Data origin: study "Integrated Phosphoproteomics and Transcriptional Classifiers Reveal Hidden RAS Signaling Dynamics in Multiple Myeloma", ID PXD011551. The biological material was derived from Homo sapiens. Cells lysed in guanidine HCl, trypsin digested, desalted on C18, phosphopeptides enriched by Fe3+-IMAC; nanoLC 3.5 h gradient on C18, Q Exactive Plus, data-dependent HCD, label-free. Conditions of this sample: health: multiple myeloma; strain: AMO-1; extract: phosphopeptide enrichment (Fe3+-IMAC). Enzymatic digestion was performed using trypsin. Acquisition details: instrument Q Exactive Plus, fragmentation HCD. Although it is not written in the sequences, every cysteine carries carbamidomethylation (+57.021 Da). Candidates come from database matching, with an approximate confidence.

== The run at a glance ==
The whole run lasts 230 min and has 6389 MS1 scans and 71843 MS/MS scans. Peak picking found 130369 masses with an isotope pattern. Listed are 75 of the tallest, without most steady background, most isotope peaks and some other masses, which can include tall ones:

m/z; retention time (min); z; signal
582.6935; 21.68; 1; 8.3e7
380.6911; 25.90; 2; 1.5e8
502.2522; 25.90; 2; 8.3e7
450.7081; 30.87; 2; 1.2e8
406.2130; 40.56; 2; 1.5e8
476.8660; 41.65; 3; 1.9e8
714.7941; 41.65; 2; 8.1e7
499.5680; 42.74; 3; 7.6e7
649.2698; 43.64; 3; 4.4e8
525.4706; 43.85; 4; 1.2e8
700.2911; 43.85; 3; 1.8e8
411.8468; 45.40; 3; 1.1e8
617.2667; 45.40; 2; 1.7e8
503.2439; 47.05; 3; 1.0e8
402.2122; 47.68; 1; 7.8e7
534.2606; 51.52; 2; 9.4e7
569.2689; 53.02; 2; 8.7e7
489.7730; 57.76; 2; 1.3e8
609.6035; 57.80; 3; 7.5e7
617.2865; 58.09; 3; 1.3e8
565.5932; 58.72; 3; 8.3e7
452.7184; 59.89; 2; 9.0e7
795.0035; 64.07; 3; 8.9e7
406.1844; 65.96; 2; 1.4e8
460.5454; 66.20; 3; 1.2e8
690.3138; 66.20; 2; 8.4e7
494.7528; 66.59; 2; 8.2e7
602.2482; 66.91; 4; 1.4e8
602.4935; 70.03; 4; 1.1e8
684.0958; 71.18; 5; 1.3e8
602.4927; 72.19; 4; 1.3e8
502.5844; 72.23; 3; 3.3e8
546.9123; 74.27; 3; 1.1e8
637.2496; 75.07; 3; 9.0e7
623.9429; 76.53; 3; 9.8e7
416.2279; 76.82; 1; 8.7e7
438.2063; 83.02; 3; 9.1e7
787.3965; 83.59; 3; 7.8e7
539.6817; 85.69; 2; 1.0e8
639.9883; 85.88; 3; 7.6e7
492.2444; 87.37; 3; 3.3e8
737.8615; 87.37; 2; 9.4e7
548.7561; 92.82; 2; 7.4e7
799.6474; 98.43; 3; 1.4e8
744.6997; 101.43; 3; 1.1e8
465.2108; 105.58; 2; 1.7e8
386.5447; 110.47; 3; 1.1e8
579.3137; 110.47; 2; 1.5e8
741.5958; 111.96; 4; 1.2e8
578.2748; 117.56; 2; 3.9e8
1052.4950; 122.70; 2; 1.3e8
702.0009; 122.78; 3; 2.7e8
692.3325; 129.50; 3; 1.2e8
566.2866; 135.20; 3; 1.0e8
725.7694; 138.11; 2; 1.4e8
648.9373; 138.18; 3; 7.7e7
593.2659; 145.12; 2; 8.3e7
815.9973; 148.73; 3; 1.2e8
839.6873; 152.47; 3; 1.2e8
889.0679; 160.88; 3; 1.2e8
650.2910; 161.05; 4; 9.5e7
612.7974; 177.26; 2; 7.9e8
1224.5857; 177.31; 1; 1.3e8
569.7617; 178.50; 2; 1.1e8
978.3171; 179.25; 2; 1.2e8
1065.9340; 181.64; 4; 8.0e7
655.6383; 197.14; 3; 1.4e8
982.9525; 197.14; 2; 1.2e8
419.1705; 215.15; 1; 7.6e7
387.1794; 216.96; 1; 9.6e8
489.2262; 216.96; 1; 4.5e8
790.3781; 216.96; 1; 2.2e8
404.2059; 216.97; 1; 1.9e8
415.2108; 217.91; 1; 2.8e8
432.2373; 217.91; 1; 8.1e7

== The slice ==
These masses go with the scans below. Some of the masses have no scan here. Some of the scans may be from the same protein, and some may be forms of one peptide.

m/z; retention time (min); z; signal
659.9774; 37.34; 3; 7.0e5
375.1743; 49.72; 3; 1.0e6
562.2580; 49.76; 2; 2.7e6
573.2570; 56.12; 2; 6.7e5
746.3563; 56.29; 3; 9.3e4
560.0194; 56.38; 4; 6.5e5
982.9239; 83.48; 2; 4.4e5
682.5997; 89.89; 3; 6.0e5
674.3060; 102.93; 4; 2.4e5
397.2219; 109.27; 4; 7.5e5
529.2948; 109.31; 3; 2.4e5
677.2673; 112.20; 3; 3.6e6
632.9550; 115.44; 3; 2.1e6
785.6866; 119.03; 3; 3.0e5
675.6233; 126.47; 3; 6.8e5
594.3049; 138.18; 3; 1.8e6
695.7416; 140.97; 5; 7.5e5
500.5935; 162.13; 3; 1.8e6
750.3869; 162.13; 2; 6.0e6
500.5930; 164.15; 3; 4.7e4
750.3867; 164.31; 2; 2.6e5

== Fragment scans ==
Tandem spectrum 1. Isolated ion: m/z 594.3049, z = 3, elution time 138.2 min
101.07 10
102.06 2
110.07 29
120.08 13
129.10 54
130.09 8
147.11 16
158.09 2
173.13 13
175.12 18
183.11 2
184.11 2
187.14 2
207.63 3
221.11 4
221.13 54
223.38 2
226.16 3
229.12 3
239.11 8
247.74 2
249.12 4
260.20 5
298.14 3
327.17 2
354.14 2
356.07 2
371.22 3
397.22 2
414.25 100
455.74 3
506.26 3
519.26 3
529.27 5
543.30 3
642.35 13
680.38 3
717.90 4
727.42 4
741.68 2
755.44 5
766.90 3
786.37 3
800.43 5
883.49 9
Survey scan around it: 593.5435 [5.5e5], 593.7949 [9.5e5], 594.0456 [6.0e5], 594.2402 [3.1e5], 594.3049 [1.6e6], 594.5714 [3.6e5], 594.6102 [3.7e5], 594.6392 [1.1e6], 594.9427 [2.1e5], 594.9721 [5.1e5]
Candidate: TFKES(ph)PKQILDPAAR [near certain, 99%]
From: Proliferation marker protein Ki-67 (MKI67, P46013)
Peaks accounted for:
m/z 101.07: immonium Q
m/z 102.06: immonium E
m/z 120.08: immonium F
m/z 158.09: y1-17
m/z 175.12: y1
m/z 207.63: y4^2+
m/z 221.13: a2
m/z 226.16: int(PK)
m/z 229.12: int(LD)
m/z 249.12: b2
m/z 397.22: y4-17
m/z 414.25: y4
m/z 506.26: b4
m/z 529.27: y5
m/z 642.35: y6
m/z 717.90: y13-98^2+
m/z 755.44: y7
m/z 766.90: y13^2+
m/z 800.43: b7-98
m/z 883.49: y8

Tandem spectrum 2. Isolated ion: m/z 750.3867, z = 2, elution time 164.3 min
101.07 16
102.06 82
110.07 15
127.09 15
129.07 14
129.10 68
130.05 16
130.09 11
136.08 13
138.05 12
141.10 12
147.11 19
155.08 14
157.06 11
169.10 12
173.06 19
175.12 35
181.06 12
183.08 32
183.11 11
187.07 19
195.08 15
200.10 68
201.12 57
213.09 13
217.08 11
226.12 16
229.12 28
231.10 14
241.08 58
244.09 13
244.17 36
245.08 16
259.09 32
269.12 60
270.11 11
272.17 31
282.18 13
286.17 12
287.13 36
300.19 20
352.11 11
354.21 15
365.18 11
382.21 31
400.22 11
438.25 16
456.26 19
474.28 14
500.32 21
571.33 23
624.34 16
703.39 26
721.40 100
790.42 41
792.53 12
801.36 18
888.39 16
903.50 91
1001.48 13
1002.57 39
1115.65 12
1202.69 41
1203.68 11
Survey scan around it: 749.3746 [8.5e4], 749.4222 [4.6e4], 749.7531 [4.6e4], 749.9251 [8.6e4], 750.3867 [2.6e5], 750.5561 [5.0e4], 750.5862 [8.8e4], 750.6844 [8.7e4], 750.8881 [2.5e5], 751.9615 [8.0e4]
Candidate: AQSLVIS(ph)PPAPSPR [near certain, 99%]
From: Proliferation marker protein Ki-67 (MKI67, P46013)
Peaks accounted for:
m/z 101.07: immonium Q
m/z 141.10: int(PA-28)
m/z 169.10: int(PA)
m/z 175.12: y1
m/z 183.08: b2-17
m/z 183.11: int(SL-18)
m/z 200.10: b2
m/z 201.12: int(SL)
m/z 269.12: b3-18
m/z 270.11: b3-17
m/z 272.17: y2
m/z 282.18: int(SLV-18)
m/z 287.13: b3
m/z 300.19: int(SLV)
m/z 382.21: b4-18
m/z 400.22: b4
m/z 438.25: y4-18
m/z 456.26: y4
m/z 624.34: y6
m/z 703.39: y7-18
m/z 721.40: y7
m/z 790.42: y8-98
m/z 888.39: y8
m/z 903.50: y9-98
m/z 1001.48: y9
m/z 1002.57: y10-98
m/z 1202.69: y12-98

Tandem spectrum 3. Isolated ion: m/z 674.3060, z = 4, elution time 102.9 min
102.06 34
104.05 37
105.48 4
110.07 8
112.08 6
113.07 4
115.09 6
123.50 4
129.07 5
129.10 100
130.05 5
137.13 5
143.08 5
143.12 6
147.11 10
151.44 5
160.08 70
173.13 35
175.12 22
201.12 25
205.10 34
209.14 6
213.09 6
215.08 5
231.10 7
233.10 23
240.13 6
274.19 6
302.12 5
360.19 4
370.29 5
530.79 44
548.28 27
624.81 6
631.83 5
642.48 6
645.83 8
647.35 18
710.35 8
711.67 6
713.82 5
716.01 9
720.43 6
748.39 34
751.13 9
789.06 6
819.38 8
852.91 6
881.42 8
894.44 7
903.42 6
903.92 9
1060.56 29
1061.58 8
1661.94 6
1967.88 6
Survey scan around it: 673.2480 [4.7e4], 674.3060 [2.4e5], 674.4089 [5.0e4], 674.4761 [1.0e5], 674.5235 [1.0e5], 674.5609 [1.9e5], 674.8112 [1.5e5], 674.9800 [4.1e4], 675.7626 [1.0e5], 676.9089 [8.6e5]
Candidate: MTSLETKTS(ph)DTETEPSKTVSTANR [likely, 65%] / MTSLETKTSDT(ph)ETEPSKTVSTANR [long shot, 15%] / MTSLETKT(ph)SDTETEPSKTVSTANR [long shot, 5%]
From: Proliferation marker protein Ki-67 (MKI67, P46013)
Peaks accounted for (first sequence):
m/z 102.06: immonium E
m/z 104.05: immonium M
m/z 175.12: y1
m/z 205.10: a2
m/z 215.08: b2-18
m/z 233.10: b2
m/z 302.12: b3-18
m/z 360.19: y3
m/z 530.79: y10^2+
m/z 548.28: y5
m/z 645.83: y12^2+
m/z 647.35: y6
m/z 710.35: y13^2+
m/z 711.67: y19^3+
m/z 748.39: y7
m/z 852.91: y16-98^2+
m/z 903.42: y17-98^2+
m/z 903.92: y17-98^2+ iso1
m/z 1060.56: y10

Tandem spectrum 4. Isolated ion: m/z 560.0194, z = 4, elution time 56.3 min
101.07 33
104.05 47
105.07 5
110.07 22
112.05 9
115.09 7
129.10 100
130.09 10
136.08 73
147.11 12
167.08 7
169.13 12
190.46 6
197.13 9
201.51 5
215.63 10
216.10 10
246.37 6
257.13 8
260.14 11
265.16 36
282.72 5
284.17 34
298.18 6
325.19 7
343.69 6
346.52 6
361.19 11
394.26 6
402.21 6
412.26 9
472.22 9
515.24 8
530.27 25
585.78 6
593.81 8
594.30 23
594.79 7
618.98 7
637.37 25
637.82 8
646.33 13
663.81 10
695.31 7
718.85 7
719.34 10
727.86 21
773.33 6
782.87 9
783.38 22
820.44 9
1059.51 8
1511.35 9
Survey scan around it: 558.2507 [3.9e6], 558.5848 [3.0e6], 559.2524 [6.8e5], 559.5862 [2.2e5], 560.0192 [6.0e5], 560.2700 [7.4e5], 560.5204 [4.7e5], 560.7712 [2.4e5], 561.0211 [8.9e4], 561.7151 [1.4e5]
Candidate: MKTPVQYSQQQNS(ph)PQKHK [very likely, 95%]
From: Proliferation marker protein Ki-67 (MKI67, P46013)
Peaks accounted for:
m/z 101.07: immonium Q
m/z 104.05: immonium M
m/z 110.07: immonium H
m/z 129.10: y1-18
m/z 130.09: y1-17
m/z 136.08: immonium Y
m/z 147.11: y1
m/z 260.14: b2
m/z 284.17: y2
m/z 298.18: int(TPV)
m/z 325.19: int(PVQ)
m/z 361.19: b3
m/z 394.26: y3-18
m/z 412.26: y3
m/z 637.37: y5
m/z 646.33: y11-98^2+
m/z 695.31: y11^2+
m/z 727.86: y12-98^2+
m/z 820.44: y7-98

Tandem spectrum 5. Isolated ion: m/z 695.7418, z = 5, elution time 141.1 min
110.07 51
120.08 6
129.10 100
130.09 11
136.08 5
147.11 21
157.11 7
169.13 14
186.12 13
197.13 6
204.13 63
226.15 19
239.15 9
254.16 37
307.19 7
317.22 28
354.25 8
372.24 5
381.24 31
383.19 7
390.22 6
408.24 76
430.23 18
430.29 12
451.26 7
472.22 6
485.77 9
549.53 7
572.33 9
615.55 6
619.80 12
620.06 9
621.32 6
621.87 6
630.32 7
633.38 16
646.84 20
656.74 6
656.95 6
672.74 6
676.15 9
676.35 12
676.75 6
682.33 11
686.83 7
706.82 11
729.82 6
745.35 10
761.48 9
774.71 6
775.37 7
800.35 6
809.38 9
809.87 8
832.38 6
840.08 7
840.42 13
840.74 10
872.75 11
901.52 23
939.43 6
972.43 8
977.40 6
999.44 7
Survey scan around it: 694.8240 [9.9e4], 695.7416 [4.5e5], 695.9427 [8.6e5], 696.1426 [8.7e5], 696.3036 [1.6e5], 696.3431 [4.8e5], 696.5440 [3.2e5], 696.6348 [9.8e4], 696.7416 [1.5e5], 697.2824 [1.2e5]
Candidate: RPAT(ph)PKKPVGEVHSQFSTGHANS(ph)PCTIIIGK [likely, 80%]
From: Proliferation marker protein Ki-67 (MKI67, P46013), if the peptide is right
Peaks accounted for:
m/z 110.07: immonium H
m/z 120.08: immonium F
m/z 129.10: y1-18
m/z 130.09: y1-17
m/z 147.11: y1
m/z 169.13: int(PV-28)
m/z 186.12: y2-18
m/z 197.13: int(PV)
m/z 204.13: y2
m/z 226.15: int(PK)
m/z 254.16: b2
m/z 307.19: b3-18
m/z 317.22: y3
m/z 354.25: int(PKK)
m/z 381.24: b7-98^2+
m/z 383.19: int(PVGE)
m/z 408.24: b4-98
m/z 430.23: b7^2+
m/z 451.26: y8^2+
m/z 472.22: int(PCTI)
m/z 485.77: y9-98^2+
m/z 572.33: b11-98^2+
m/z 621.32: b11^2+
m/z 621.87: b12-98^2+
m/z 633.38: b6-98
m/z 646.84: y12-98^2+
m/z 676.15: prec-98^5+
m/z 676.35: prec-98^5+ iso1
m/z 686.83: y12-18^2+
m/z 745.35: y20^3+
m/z 761.48: b7-98
m/z 809.38: y15-18^2+
m/z 809.87: y15-17^2+
m/z 872.75: y24^3+
m/z 901.52: y8

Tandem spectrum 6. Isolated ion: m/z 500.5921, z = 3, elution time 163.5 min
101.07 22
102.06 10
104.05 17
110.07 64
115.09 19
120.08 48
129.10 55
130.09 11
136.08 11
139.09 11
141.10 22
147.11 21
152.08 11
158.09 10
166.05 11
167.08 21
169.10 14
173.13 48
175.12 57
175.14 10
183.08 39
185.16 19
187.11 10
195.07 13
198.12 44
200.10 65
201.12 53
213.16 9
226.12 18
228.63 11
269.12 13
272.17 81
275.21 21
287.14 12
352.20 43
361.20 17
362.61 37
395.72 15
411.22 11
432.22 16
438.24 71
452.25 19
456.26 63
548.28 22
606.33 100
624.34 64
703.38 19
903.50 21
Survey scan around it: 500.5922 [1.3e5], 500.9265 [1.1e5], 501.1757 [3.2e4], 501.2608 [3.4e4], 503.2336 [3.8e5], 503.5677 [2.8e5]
Same neutral mass as scan 2, at another charge. Shared peaks include that scan's b2, b3, y1, y2, y4 and y6.
Candidate: AQSLVIS(ph)PPAPSPR [very likely, 85%] / AQSLVISPPAPS(ph)PR [long shot, 10%]
From: Proliferation marker protein Ki-67 (MKI67, P46013)
Peaks accounted for (first sequence):
m/z 101.07: immonium Q
m/z 141.10: int(PA-28)
m/z 158.09: y1-17
m/z 169.10: int(PA)
m/z 173.13: int(SL-28)
m/z 175.12: y1
m/z 183.08: b2-17
m/z 185.16: int(LV-28)
m/z 200.10: b2
m/z 201.12: int(SL)
m/z 213.16: int(LV)
m/z 228.63: y4^2+
m/z 269.12: b3-18
m/z 272.17: y2
m/z 287.14: b3
m/z 352.20: y7-18^2+
m/z 361.20: y7^2+
m/z 395.72: y8-98^2+
m/z 438.24: y4-18
m/z 452.25: y9-98^2+
m/z 456.26: y4
m/z 606.33: y6-18
m/z 624.34: y6
m/z 703.38: y7-18
m/z 903.50: y9-98

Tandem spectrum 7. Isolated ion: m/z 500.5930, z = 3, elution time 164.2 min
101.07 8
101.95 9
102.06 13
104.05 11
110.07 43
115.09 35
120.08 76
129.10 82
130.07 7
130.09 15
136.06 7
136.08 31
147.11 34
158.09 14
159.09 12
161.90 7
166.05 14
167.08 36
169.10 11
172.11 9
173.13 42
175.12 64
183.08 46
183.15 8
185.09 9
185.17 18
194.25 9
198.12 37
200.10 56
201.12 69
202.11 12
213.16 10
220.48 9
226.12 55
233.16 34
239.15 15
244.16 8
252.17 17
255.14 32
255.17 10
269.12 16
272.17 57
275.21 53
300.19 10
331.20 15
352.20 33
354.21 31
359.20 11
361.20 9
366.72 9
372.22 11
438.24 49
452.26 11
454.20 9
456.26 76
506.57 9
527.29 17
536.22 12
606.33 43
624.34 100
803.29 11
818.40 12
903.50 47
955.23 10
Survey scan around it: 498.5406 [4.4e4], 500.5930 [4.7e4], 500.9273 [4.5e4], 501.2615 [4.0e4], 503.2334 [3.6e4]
Same neutral mass as scan 2, at another charge and at about the same time. The peaks in common include that scan's b2, y1, y2, y4 and y6.
Candidate: AQSLVIS(ph)PPAPSPR [near certain, 98%]
From: Proliferation marker protein Ki-67 (MKI67, P46013)
Peaks accounted for:
m/z 101.07: immonium Q
m/z 158.09: y1-17
m/z 167.08: int(PS-18)
m/z 169.10: int(PA)
m/z 172.11: a2
m/z 173.13: int(SL-28)
m/z 175.12: y1
m/z 183.08: b2-17
m/z 185.09: int(PS)
m/z 185.17: int(LV-28)
m/z 200.10: b2
m/z 201.12: int(SL)
m/z 213.16: int(LV)
m/z 255.14: y2-17
m/z 269.12: b3-18
m/z 272.17: y2
m/z 300.19: int(SLV)
m/z 352.20: y7-18^2+
m/z 359.20: y3
m/z 361.20: y7^2+
m/z 438.24: y4-18
m/z 452.26: y9-98^2+
m/z 456.26: y4
m/z 527.29: y5
m/z 606.33: y6-18
m/z 624.34: y6
m/z 903.50: y9-98

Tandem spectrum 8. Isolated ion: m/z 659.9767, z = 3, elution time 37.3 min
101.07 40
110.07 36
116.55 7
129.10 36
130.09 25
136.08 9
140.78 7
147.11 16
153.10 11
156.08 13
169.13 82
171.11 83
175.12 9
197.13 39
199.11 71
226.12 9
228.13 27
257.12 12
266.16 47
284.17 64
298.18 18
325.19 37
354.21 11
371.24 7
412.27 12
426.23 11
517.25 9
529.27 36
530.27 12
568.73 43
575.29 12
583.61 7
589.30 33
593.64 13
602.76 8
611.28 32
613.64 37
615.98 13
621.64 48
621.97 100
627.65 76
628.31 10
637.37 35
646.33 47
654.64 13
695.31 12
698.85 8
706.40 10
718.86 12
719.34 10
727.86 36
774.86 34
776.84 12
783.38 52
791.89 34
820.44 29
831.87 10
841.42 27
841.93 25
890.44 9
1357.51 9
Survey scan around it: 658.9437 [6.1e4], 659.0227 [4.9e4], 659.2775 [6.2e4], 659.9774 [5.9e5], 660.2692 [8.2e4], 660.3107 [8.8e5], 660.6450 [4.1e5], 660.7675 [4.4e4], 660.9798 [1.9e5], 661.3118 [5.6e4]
Relative to scan 4, the neutral mass is about 259.14 Da lighter. Shared peaks include scan 4's y1, y2, y3, y5 and y11^2+.
Candidate: TPVQYSQQQNS(ph)PQKHK [near certain, 99%]
From: Proliferation marker protein Ki-67 (MKI67, P46013)
Peaks accounted for:
m/z 101.07: immonium Q
m/z 110.07: immonium H
m/z 129.10: y1-18
m/z 130.09: y1-17
m/z 136.08: immonium Y
m/z 147.11: y1
m/z 171.11: a2
m/z 199.11: b2
m/z 266.16: y2-18
m/z 284.17: y2
m/z 298.18: b3
m/z 325.19: int(PVQ)
m/z 354.21: int(PQK)
m/z 412.27: y3
m/z 426.23: b4
m/z 589.30: b5
m/z 637.37: y5
m/z 646.33: y11-98^2+
m/z 695.31: y11^2+
m/z 706.40: y6-98
m/z 727.86: y12-98^2+
m/z 776.84: y12^2+
m/z 791.89: y13-98^2+
m/z 820.44: y7-98
m/z 831.87: y13-18^2+
m/z 841.42: y14-98^2+

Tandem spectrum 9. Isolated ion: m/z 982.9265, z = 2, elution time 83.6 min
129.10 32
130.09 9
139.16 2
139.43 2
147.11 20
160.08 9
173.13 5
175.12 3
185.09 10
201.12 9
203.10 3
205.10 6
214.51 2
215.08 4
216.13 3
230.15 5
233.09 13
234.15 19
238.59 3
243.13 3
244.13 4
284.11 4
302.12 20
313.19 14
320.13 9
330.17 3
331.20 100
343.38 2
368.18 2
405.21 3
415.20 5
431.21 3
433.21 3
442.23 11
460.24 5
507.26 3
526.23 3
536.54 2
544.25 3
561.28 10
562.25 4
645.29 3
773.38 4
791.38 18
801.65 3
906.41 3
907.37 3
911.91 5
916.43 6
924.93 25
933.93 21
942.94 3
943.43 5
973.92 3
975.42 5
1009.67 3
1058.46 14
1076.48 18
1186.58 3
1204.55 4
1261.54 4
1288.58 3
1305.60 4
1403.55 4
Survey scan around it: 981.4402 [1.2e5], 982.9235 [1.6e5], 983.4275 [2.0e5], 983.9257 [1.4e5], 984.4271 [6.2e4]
Candidate: MTSLETKTS(ph)DTETEPSK [likely, 80%] / MTSLETKT(ph)SDTETEPSK [long shot, 10%] / MTSLET(ph)KTSDTETEPSK [long shot, 5%]
From: Proliferation marker protein Ki-67 (MKI67, P46013)
Peaks accounted for (first sequence):
m/z 129.10: y1-18
m/z 130.09: y1-17
m/z 147.11: y1
m/z 173.13: int(SL-28)
m/z 185.09: int(PS)
m/z 201.12: int(SL)
m/z 205.10: a2
m/z 215.08: b2-18
m/z 216.13: y2-18
m/z 230.15: int(TK)
m/z 233.09: b2
m/z 234.15: y2
m/z 243.13: int(LE)
m/z 302.12: b3-18
m/z 313.19: y3-18
m/z 320.13: b3
m/z 330.17: int(SLE)
m/z 331.20: y3
m/z 405.21: a4
m/z 415.20: b4-18
m/z 431.21: int(TSLE)
m/z 433.21: b4
m/z 442.23: y4-18
m/z 460.24: y4
m/z 561.28: y5
m/z 562.25: b5
m/z 645.29: b6-18
m/z 773.38: b7-18
m/z 791.38: y7
m/z 906.41: y8
m/z 933.93: prec-98^2+
m/z 973.92: prec-18^2+
m/z 975.42: y9-98
m/z 1076.48: b10-98
m/z 1305.60: y12-98

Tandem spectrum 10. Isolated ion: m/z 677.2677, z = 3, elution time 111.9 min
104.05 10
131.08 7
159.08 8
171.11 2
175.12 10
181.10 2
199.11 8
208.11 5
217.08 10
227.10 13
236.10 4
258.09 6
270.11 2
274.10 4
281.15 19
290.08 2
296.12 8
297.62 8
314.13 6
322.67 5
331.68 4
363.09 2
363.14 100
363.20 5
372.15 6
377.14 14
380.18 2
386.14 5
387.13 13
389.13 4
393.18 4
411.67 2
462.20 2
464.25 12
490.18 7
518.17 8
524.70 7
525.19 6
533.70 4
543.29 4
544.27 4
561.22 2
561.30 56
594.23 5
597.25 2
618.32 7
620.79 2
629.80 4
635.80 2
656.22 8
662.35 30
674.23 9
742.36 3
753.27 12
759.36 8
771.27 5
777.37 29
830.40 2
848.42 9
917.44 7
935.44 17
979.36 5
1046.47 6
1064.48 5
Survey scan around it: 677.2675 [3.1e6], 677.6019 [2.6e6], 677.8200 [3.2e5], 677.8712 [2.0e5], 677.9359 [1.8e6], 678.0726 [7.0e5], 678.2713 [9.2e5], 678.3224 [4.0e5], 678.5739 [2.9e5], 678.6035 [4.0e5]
Candidate: MPCESS(ph)PPESADTPTSTR [very likely, 85%] / MPCES(ph)SPPESADTPTSTR [long shot, 10%]
From: Proliferation marker protein Ki-67 (MKI67, P46013)
Peaks accounted for (first sequence):
m/z 104.05: immonium M
m/z 131.08: int(SA-28)
m/z 159.08: int(SA)
m/z 171.11: int(TP-28)
m/z 175.12: y1
m/z 181.10: int(TP-18)
m/z 199.11: int(TP)
m/z 217.08: int(ES)
m/z 227.10: int(PE)
m/z 258.09: int(PC)
m/z 274.10: int(SAD)
m/z 281.15: y5^2+
m/z 290.08: int(CE)
m/z 296.12: int(PES-18)
m/z 314.13: int(PES)
m/z 322.67: y6-18^2+
m/z 331.68: y6^2+
m/z 363.20: y3
m/z 380.18: y7-18^2+
m/z 387.13: int(PCE)
m/z 389.13: b3
m/z 464.25: y4
m/z 518.17: b4
m/z 543.29: y5-18
m/z 544.27: y5-17
m/z 561.30: y5
m/z 597.25: int(PPESAD)
m/z 620.79: y12-18^2+
m/z 629.80: y12^2+
m/z 662.35: y6
m/z 674.23: b6-98
m/z 759.36: y7-18
m/z 771.27: b7-98
m/z 777.37: y7
m/z 830.40: y8-18
m/z 848.42: y8
m/z 917.44: y9-18
m/z 935.44: y9
m/z 1046.47: y10-18
m/z 1064.48: y10

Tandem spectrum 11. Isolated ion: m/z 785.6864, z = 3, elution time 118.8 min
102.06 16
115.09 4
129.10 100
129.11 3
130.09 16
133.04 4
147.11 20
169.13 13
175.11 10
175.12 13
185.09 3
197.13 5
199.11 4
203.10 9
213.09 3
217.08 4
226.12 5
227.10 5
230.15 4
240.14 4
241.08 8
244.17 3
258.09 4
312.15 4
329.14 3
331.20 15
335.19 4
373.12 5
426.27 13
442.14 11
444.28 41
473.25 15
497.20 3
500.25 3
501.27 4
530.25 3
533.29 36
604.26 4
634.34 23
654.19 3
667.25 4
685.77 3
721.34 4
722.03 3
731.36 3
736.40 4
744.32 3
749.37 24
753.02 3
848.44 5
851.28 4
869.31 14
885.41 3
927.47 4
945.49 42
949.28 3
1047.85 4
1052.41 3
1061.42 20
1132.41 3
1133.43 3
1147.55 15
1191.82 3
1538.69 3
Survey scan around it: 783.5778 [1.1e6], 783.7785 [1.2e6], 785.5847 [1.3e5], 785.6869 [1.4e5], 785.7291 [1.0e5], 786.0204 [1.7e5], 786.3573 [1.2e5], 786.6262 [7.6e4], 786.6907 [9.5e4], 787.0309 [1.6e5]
Candidate: TTKIPCDS(ph)PQSDPVDTPTSTK [near certain, 98%]
From: Proliferation marker protein Ki-67 (MKI67, P46013)
Peaks accounted for:
m/z 129.10: y1-18
m/z 130.09: y1-17
m/z 133.04: immonium C(cam)
m/z 147.11: y1
m/z 169.13: int(PV-28)
m/z 175.11: a2
m/z 185.09: b2-18
m/z 197.13: int(PV)
m/z 199.11: int(TP)
m/z 203.10: b2
m/z 213.09: int(DP)
m/z 217.08: int(DT)
m/z 226.12: int(PQ)
m/z 230.15: y2-18
m/z 258.09: int(PC)
m/z 312.15: int(DPV)
m/z 331.20: b3
m/z 335.19: y3
m/z 373.12: int(PCD)
m/z 426.27: b4-18
m/z 444.28: b4
m/z 473.25: y9^2+
m/z 533.29: y5
m/z 634.34: y6
m/z 721.34: y14-98^2+
m/z 731.36: y7-18
m/z 749.37: y7
m/z 753.02: prec-98^3+
m/z 848.44: y8
m/z 885.41: b8-98
m/z 927.47: y9-18
m/z 945.49: y9
m/z 1147.55: y11

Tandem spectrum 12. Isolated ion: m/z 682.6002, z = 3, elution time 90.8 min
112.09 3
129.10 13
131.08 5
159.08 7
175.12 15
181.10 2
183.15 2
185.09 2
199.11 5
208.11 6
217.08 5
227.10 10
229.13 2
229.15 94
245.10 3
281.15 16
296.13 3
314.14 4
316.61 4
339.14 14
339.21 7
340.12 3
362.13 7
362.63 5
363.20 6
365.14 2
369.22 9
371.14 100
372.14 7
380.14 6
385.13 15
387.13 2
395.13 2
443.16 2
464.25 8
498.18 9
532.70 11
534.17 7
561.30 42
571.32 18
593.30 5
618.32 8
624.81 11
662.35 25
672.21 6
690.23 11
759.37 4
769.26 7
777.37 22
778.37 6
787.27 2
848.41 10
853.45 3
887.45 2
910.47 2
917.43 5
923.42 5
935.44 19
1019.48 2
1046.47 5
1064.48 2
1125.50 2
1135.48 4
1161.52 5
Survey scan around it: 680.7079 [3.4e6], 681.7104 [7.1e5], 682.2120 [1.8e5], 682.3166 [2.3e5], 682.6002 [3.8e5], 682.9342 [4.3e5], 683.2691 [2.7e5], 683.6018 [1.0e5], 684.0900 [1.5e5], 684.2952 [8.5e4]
Compared with scan 10, this peptide measures about 16.00 Da heavier. Recurring here: scan 10's y4, y5, y5^2+, y6, y7, y8, y9 and y10. Shifted by that mass: scan 10's b4 to 534.17.
Candidate: M(ox)PCESS(ph)PPESADTPTSTR [likely, 80%] / M(ox)PCES(ph)SPPESADTPTSTR [long shot, 20%]
From: Proliferation marker protein Ki-67 (MKI67, P46013)
Peaks accounted for (first sequence):
m/z 112.09: immonium R-17
m/z 175.12: y1
m/z 181.10: b2-64
m/z 245.10: b2
m/z 281.15: y5^2+
m/z 296.13: int(PES-18)
m/z 314.14: int(PES)
m/z 363.20: y3
m/z 387.13: int(PCE)
m/z 464.25: y4
m/z 534.17: b4
m/z 561.30: y5
m/z 662.35: y6
m/z 690.23: b6-98
m/z 759.37: y7-18
m/z 777.37: y7
m/z 787.27: b7-98
m/z 848.41: y8
m/z 917.43: y9-18
m/z 935.44: y9
m/z 1046.47: y10-18
m/z 1064.48: y10

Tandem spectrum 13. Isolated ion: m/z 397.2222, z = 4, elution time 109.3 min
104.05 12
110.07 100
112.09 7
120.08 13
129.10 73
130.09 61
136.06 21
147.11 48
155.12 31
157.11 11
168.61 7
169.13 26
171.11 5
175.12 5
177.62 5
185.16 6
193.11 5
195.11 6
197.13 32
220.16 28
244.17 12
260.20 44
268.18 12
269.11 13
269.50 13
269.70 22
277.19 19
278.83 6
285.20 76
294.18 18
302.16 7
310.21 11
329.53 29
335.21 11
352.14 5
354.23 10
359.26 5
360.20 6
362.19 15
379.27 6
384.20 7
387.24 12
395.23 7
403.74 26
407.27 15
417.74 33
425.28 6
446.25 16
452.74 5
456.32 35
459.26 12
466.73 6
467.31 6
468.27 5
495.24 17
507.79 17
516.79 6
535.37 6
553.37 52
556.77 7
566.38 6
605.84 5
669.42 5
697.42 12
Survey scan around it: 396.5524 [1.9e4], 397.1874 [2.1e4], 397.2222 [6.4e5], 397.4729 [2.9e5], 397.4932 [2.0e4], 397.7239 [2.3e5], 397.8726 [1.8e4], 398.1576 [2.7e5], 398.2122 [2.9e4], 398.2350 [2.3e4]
Candidate: RKS(ph)LVMHTPPVLK [near certain, 99%]
From: Proliferation marker protein Ki-67 (MKI67, P46013)
Peaks accounted for:
m/z 104.05: immonium M
m/z 110.07: immonium H
m/z 112.09: immonium R-17
m/z 129.10: y1-18
m/z 130.09: y1-17
m/z 147.11: y1
m/z 169.13: int(PV-28)
m/z 177.62: b3-98^2+
m/z 195.11: int(PP)
m/z 197.13: int(PV)
m/z 260.20: y2
m/z 268.18: b2-17
m/z 269.11: int(MH)
m/z 277.19: y5^2+
m/z 285.20: b2
m/z 294.18: int(PPV)
m/z 310.21: int(PVL)
m/z 354.23: b3-98
m/z 359.26: y3
m/z 387.24: y7-18^2+
m/z 395.23: int(TPPV)
m/z 407.27: int(PPVL)
m/z 417.74: b7-98^2+
m/z 456.32: y4
m/z 466.73: b7^2+
m/z 467.31: b4-98
m/z 468.27: b8-98^2+
m/z 516.79: b9-98^2+
m/z 553.37: y5
m/z 566.38: b5-98
m/z 697.42: b6-98

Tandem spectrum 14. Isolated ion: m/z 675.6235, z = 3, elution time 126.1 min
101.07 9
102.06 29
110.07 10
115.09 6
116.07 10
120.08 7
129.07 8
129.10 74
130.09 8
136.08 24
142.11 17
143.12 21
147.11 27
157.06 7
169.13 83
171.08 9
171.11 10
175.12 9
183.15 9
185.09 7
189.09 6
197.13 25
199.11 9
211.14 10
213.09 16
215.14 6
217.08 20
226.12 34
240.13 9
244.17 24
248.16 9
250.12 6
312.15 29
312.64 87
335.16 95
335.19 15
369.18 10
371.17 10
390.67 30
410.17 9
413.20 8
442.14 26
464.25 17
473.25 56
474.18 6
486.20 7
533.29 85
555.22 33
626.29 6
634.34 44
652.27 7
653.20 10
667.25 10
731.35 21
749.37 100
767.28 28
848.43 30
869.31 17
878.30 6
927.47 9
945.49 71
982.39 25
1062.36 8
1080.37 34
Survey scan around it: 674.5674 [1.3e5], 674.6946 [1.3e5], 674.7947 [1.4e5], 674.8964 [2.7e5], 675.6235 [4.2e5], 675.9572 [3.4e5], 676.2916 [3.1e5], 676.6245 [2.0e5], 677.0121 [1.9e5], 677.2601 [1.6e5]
Against scan 11, the neutral mass is about 330.19 Da lighter. The peaks in common include that scan's y1, y3, y5, y6, y7, y8, y9 and y9^2+.
Candidate: IPCDS(ph)PQSDPVDTPTSTK [near certain, 98%]
From: Proliferation marker protein Ki-67 (MKI67, P46013)
Peaks accounted for:
m/z 101.07: immonium Q
m/z 116.07: y2-17^2+
m/z 129.10: y1-18
m/z 130.09: y1-17
m/z 147.11: y1
m/z 169.13: int(PV-28)
m/z 171.08: int(TS-18)
m/z 171.11: int(TP-28)
m/z 183.15: a2
m/z 185.09: int(DP-28)
m/z 189.09: int(TS)
m/z 197.13: int(PV)
m/z 199.11: int(TP)
m/z 211.14: b2
m/z 213.09: int(DP)
m/z 217.08: int(DT)
m/z 226.12: int(PQ)
m/z 248.16: y2
m/z 312.15: int(DPV)
m/z 335.19: y3
m/z 371.17: b3
m/z 413.20: int(PVDT)
m/z 464.25: y9-18^2+
m/z 473.25: y9^2+
m/z 486.20: b4
m/z 533.29: y5
m/z 555.22: b5-98
m/z 634.34: y6
m/z 652.27: b6-98
m/z 653.20: b5
m/z 731.35: y7-18
m/z 749.37: y7
m/z 848.43: y8
m/z 878.30: b7
m/z 927.47: y9-18
m/z 945.49: y9
m/z 982.39: b9-98
m/z 1062.36: b9-18
m/z 1080.37: b9

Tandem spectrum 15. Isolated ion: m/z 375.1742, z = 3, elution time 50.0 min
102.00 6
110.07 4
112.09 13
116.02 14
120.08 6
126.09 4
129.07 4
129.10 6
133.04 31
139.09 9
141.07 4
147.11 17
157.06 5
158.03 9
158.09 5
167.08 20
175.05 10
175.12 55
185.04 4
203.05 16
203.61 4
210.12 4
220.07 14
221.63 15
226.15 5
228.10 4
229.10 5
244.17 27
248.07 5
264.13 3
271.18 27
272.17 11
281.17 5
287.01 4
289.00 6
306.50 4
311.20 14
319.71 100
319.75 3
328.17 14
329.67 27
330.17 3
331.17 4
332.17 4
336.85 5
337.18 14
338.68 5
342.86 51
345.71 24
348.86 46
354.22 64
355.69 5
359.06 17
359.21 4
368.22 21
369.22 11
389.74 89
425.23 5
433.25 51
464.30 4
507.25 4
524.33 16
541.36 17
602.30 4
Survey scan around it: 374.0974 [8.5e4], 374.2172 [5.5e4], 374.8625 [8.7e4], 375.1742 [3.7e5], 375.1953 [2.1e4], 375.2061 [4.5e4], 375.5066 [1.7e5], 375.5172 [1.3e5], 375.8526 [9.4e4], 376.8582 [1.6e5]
Candidate: CSAS(ph)PPLRR [near certain, 99%]
From: Proliferation marker protein Ki-67 (MKI67, P46013)
Peaks accounted for:
m/z 112.09: immonium R-17
m/z 133.04: a1
m/z 158.09: y1-17
m/z 175.12: y1
m/z 220.07: a2
m/z 248.07: b2
m/z 271.18: y4^2+
m/z 311.20: y5-17^2+
m/z 319.71: y5^2+
m/z 354.22: y6-98^2+
m/z 389.74: y7-98^2+
m/z 433.25: y8-98^2+
m/z 464.30: int(PPLR)
m/z 524.33: y4-17
m/z 541.36: y4

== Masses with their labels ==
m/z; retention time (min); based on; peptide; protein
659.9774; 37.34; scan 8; TPVQYSQQQNS(ph)PQKHK; MKI67
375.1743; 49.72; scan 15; CSAS(ph)PPLRR; MKI67
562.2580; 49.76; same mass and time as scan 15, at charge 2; CSAS(ph)PPLRR; MKI67
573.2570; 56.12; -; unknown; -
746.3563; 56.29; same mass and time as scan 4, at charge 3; MKTPVQYSQQQNS(ph)PQKHK; MKI67
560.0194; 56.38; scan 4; MKTPVQYSQQQNS(ph)PQKHK; MKI67
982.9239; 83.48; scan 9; MTSLETKTS(ph)DTETEPSK (site uncertain); MKI67
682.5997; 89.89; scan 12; M(ox)PCESS(ph)PPESADTPTSTR (site uncertain); MKI67
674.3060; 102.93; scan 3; MTSLETKTS(ph)DTETEPSKTVSTANR (site uncertain); MKI67
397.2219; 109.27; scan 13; RKS(ph)LVMHTPPVLK; MKI67
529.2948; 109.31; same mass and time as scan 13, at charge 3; RKS(ph)LVMHTPPVLK; MKI67
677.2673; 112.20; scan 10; MPCESS(ph)PPESADTPTSTR (site uncertain); MKI67
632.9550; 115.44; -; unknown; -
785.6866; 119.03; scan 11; TTKIPCDS(ph)PQSDPVDTPTSTK; MKI67
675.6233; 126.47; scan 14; IPCDS(ph)PQSDPVDTPTSTK; MKI67
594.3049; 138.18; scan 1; TFKES(ph)PKQILDPAAR; MKI67
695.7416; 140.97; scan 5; RPAT(ph)PKKPVGEVHSQFSTGHANS(ph)PCTIIIGK (uncertain); MKI67, if the peptide is right
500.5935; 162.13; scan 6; AQSLVIS(ph)PPAPSPR (site uncertain); MKI67
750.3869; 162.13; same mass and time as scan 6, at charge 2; AQSLVIS(ph)PPAPSPR (site uncertain); MKI67
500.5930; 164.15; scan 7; AQSLVIS(ph)PPAPSPR; MKI67
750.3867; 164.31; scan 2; AQSLVIS(ph)PPAPSPR; MKI67

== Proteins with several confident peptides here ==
- Scans 1, 2, 3, 4, 6, 7, 8, 9, 10, 11, 12, 13, 14 and 15: 11 peptides of Proliferation marker protein Ki-67 (MKI67, P46013). These scans cover residues 345-362, 536-548, 573-586, 824-832, 851-874, 1067-1081, 1246-1266 and 1371-1388 of its 3256 residues. Scan 5 may belong here too.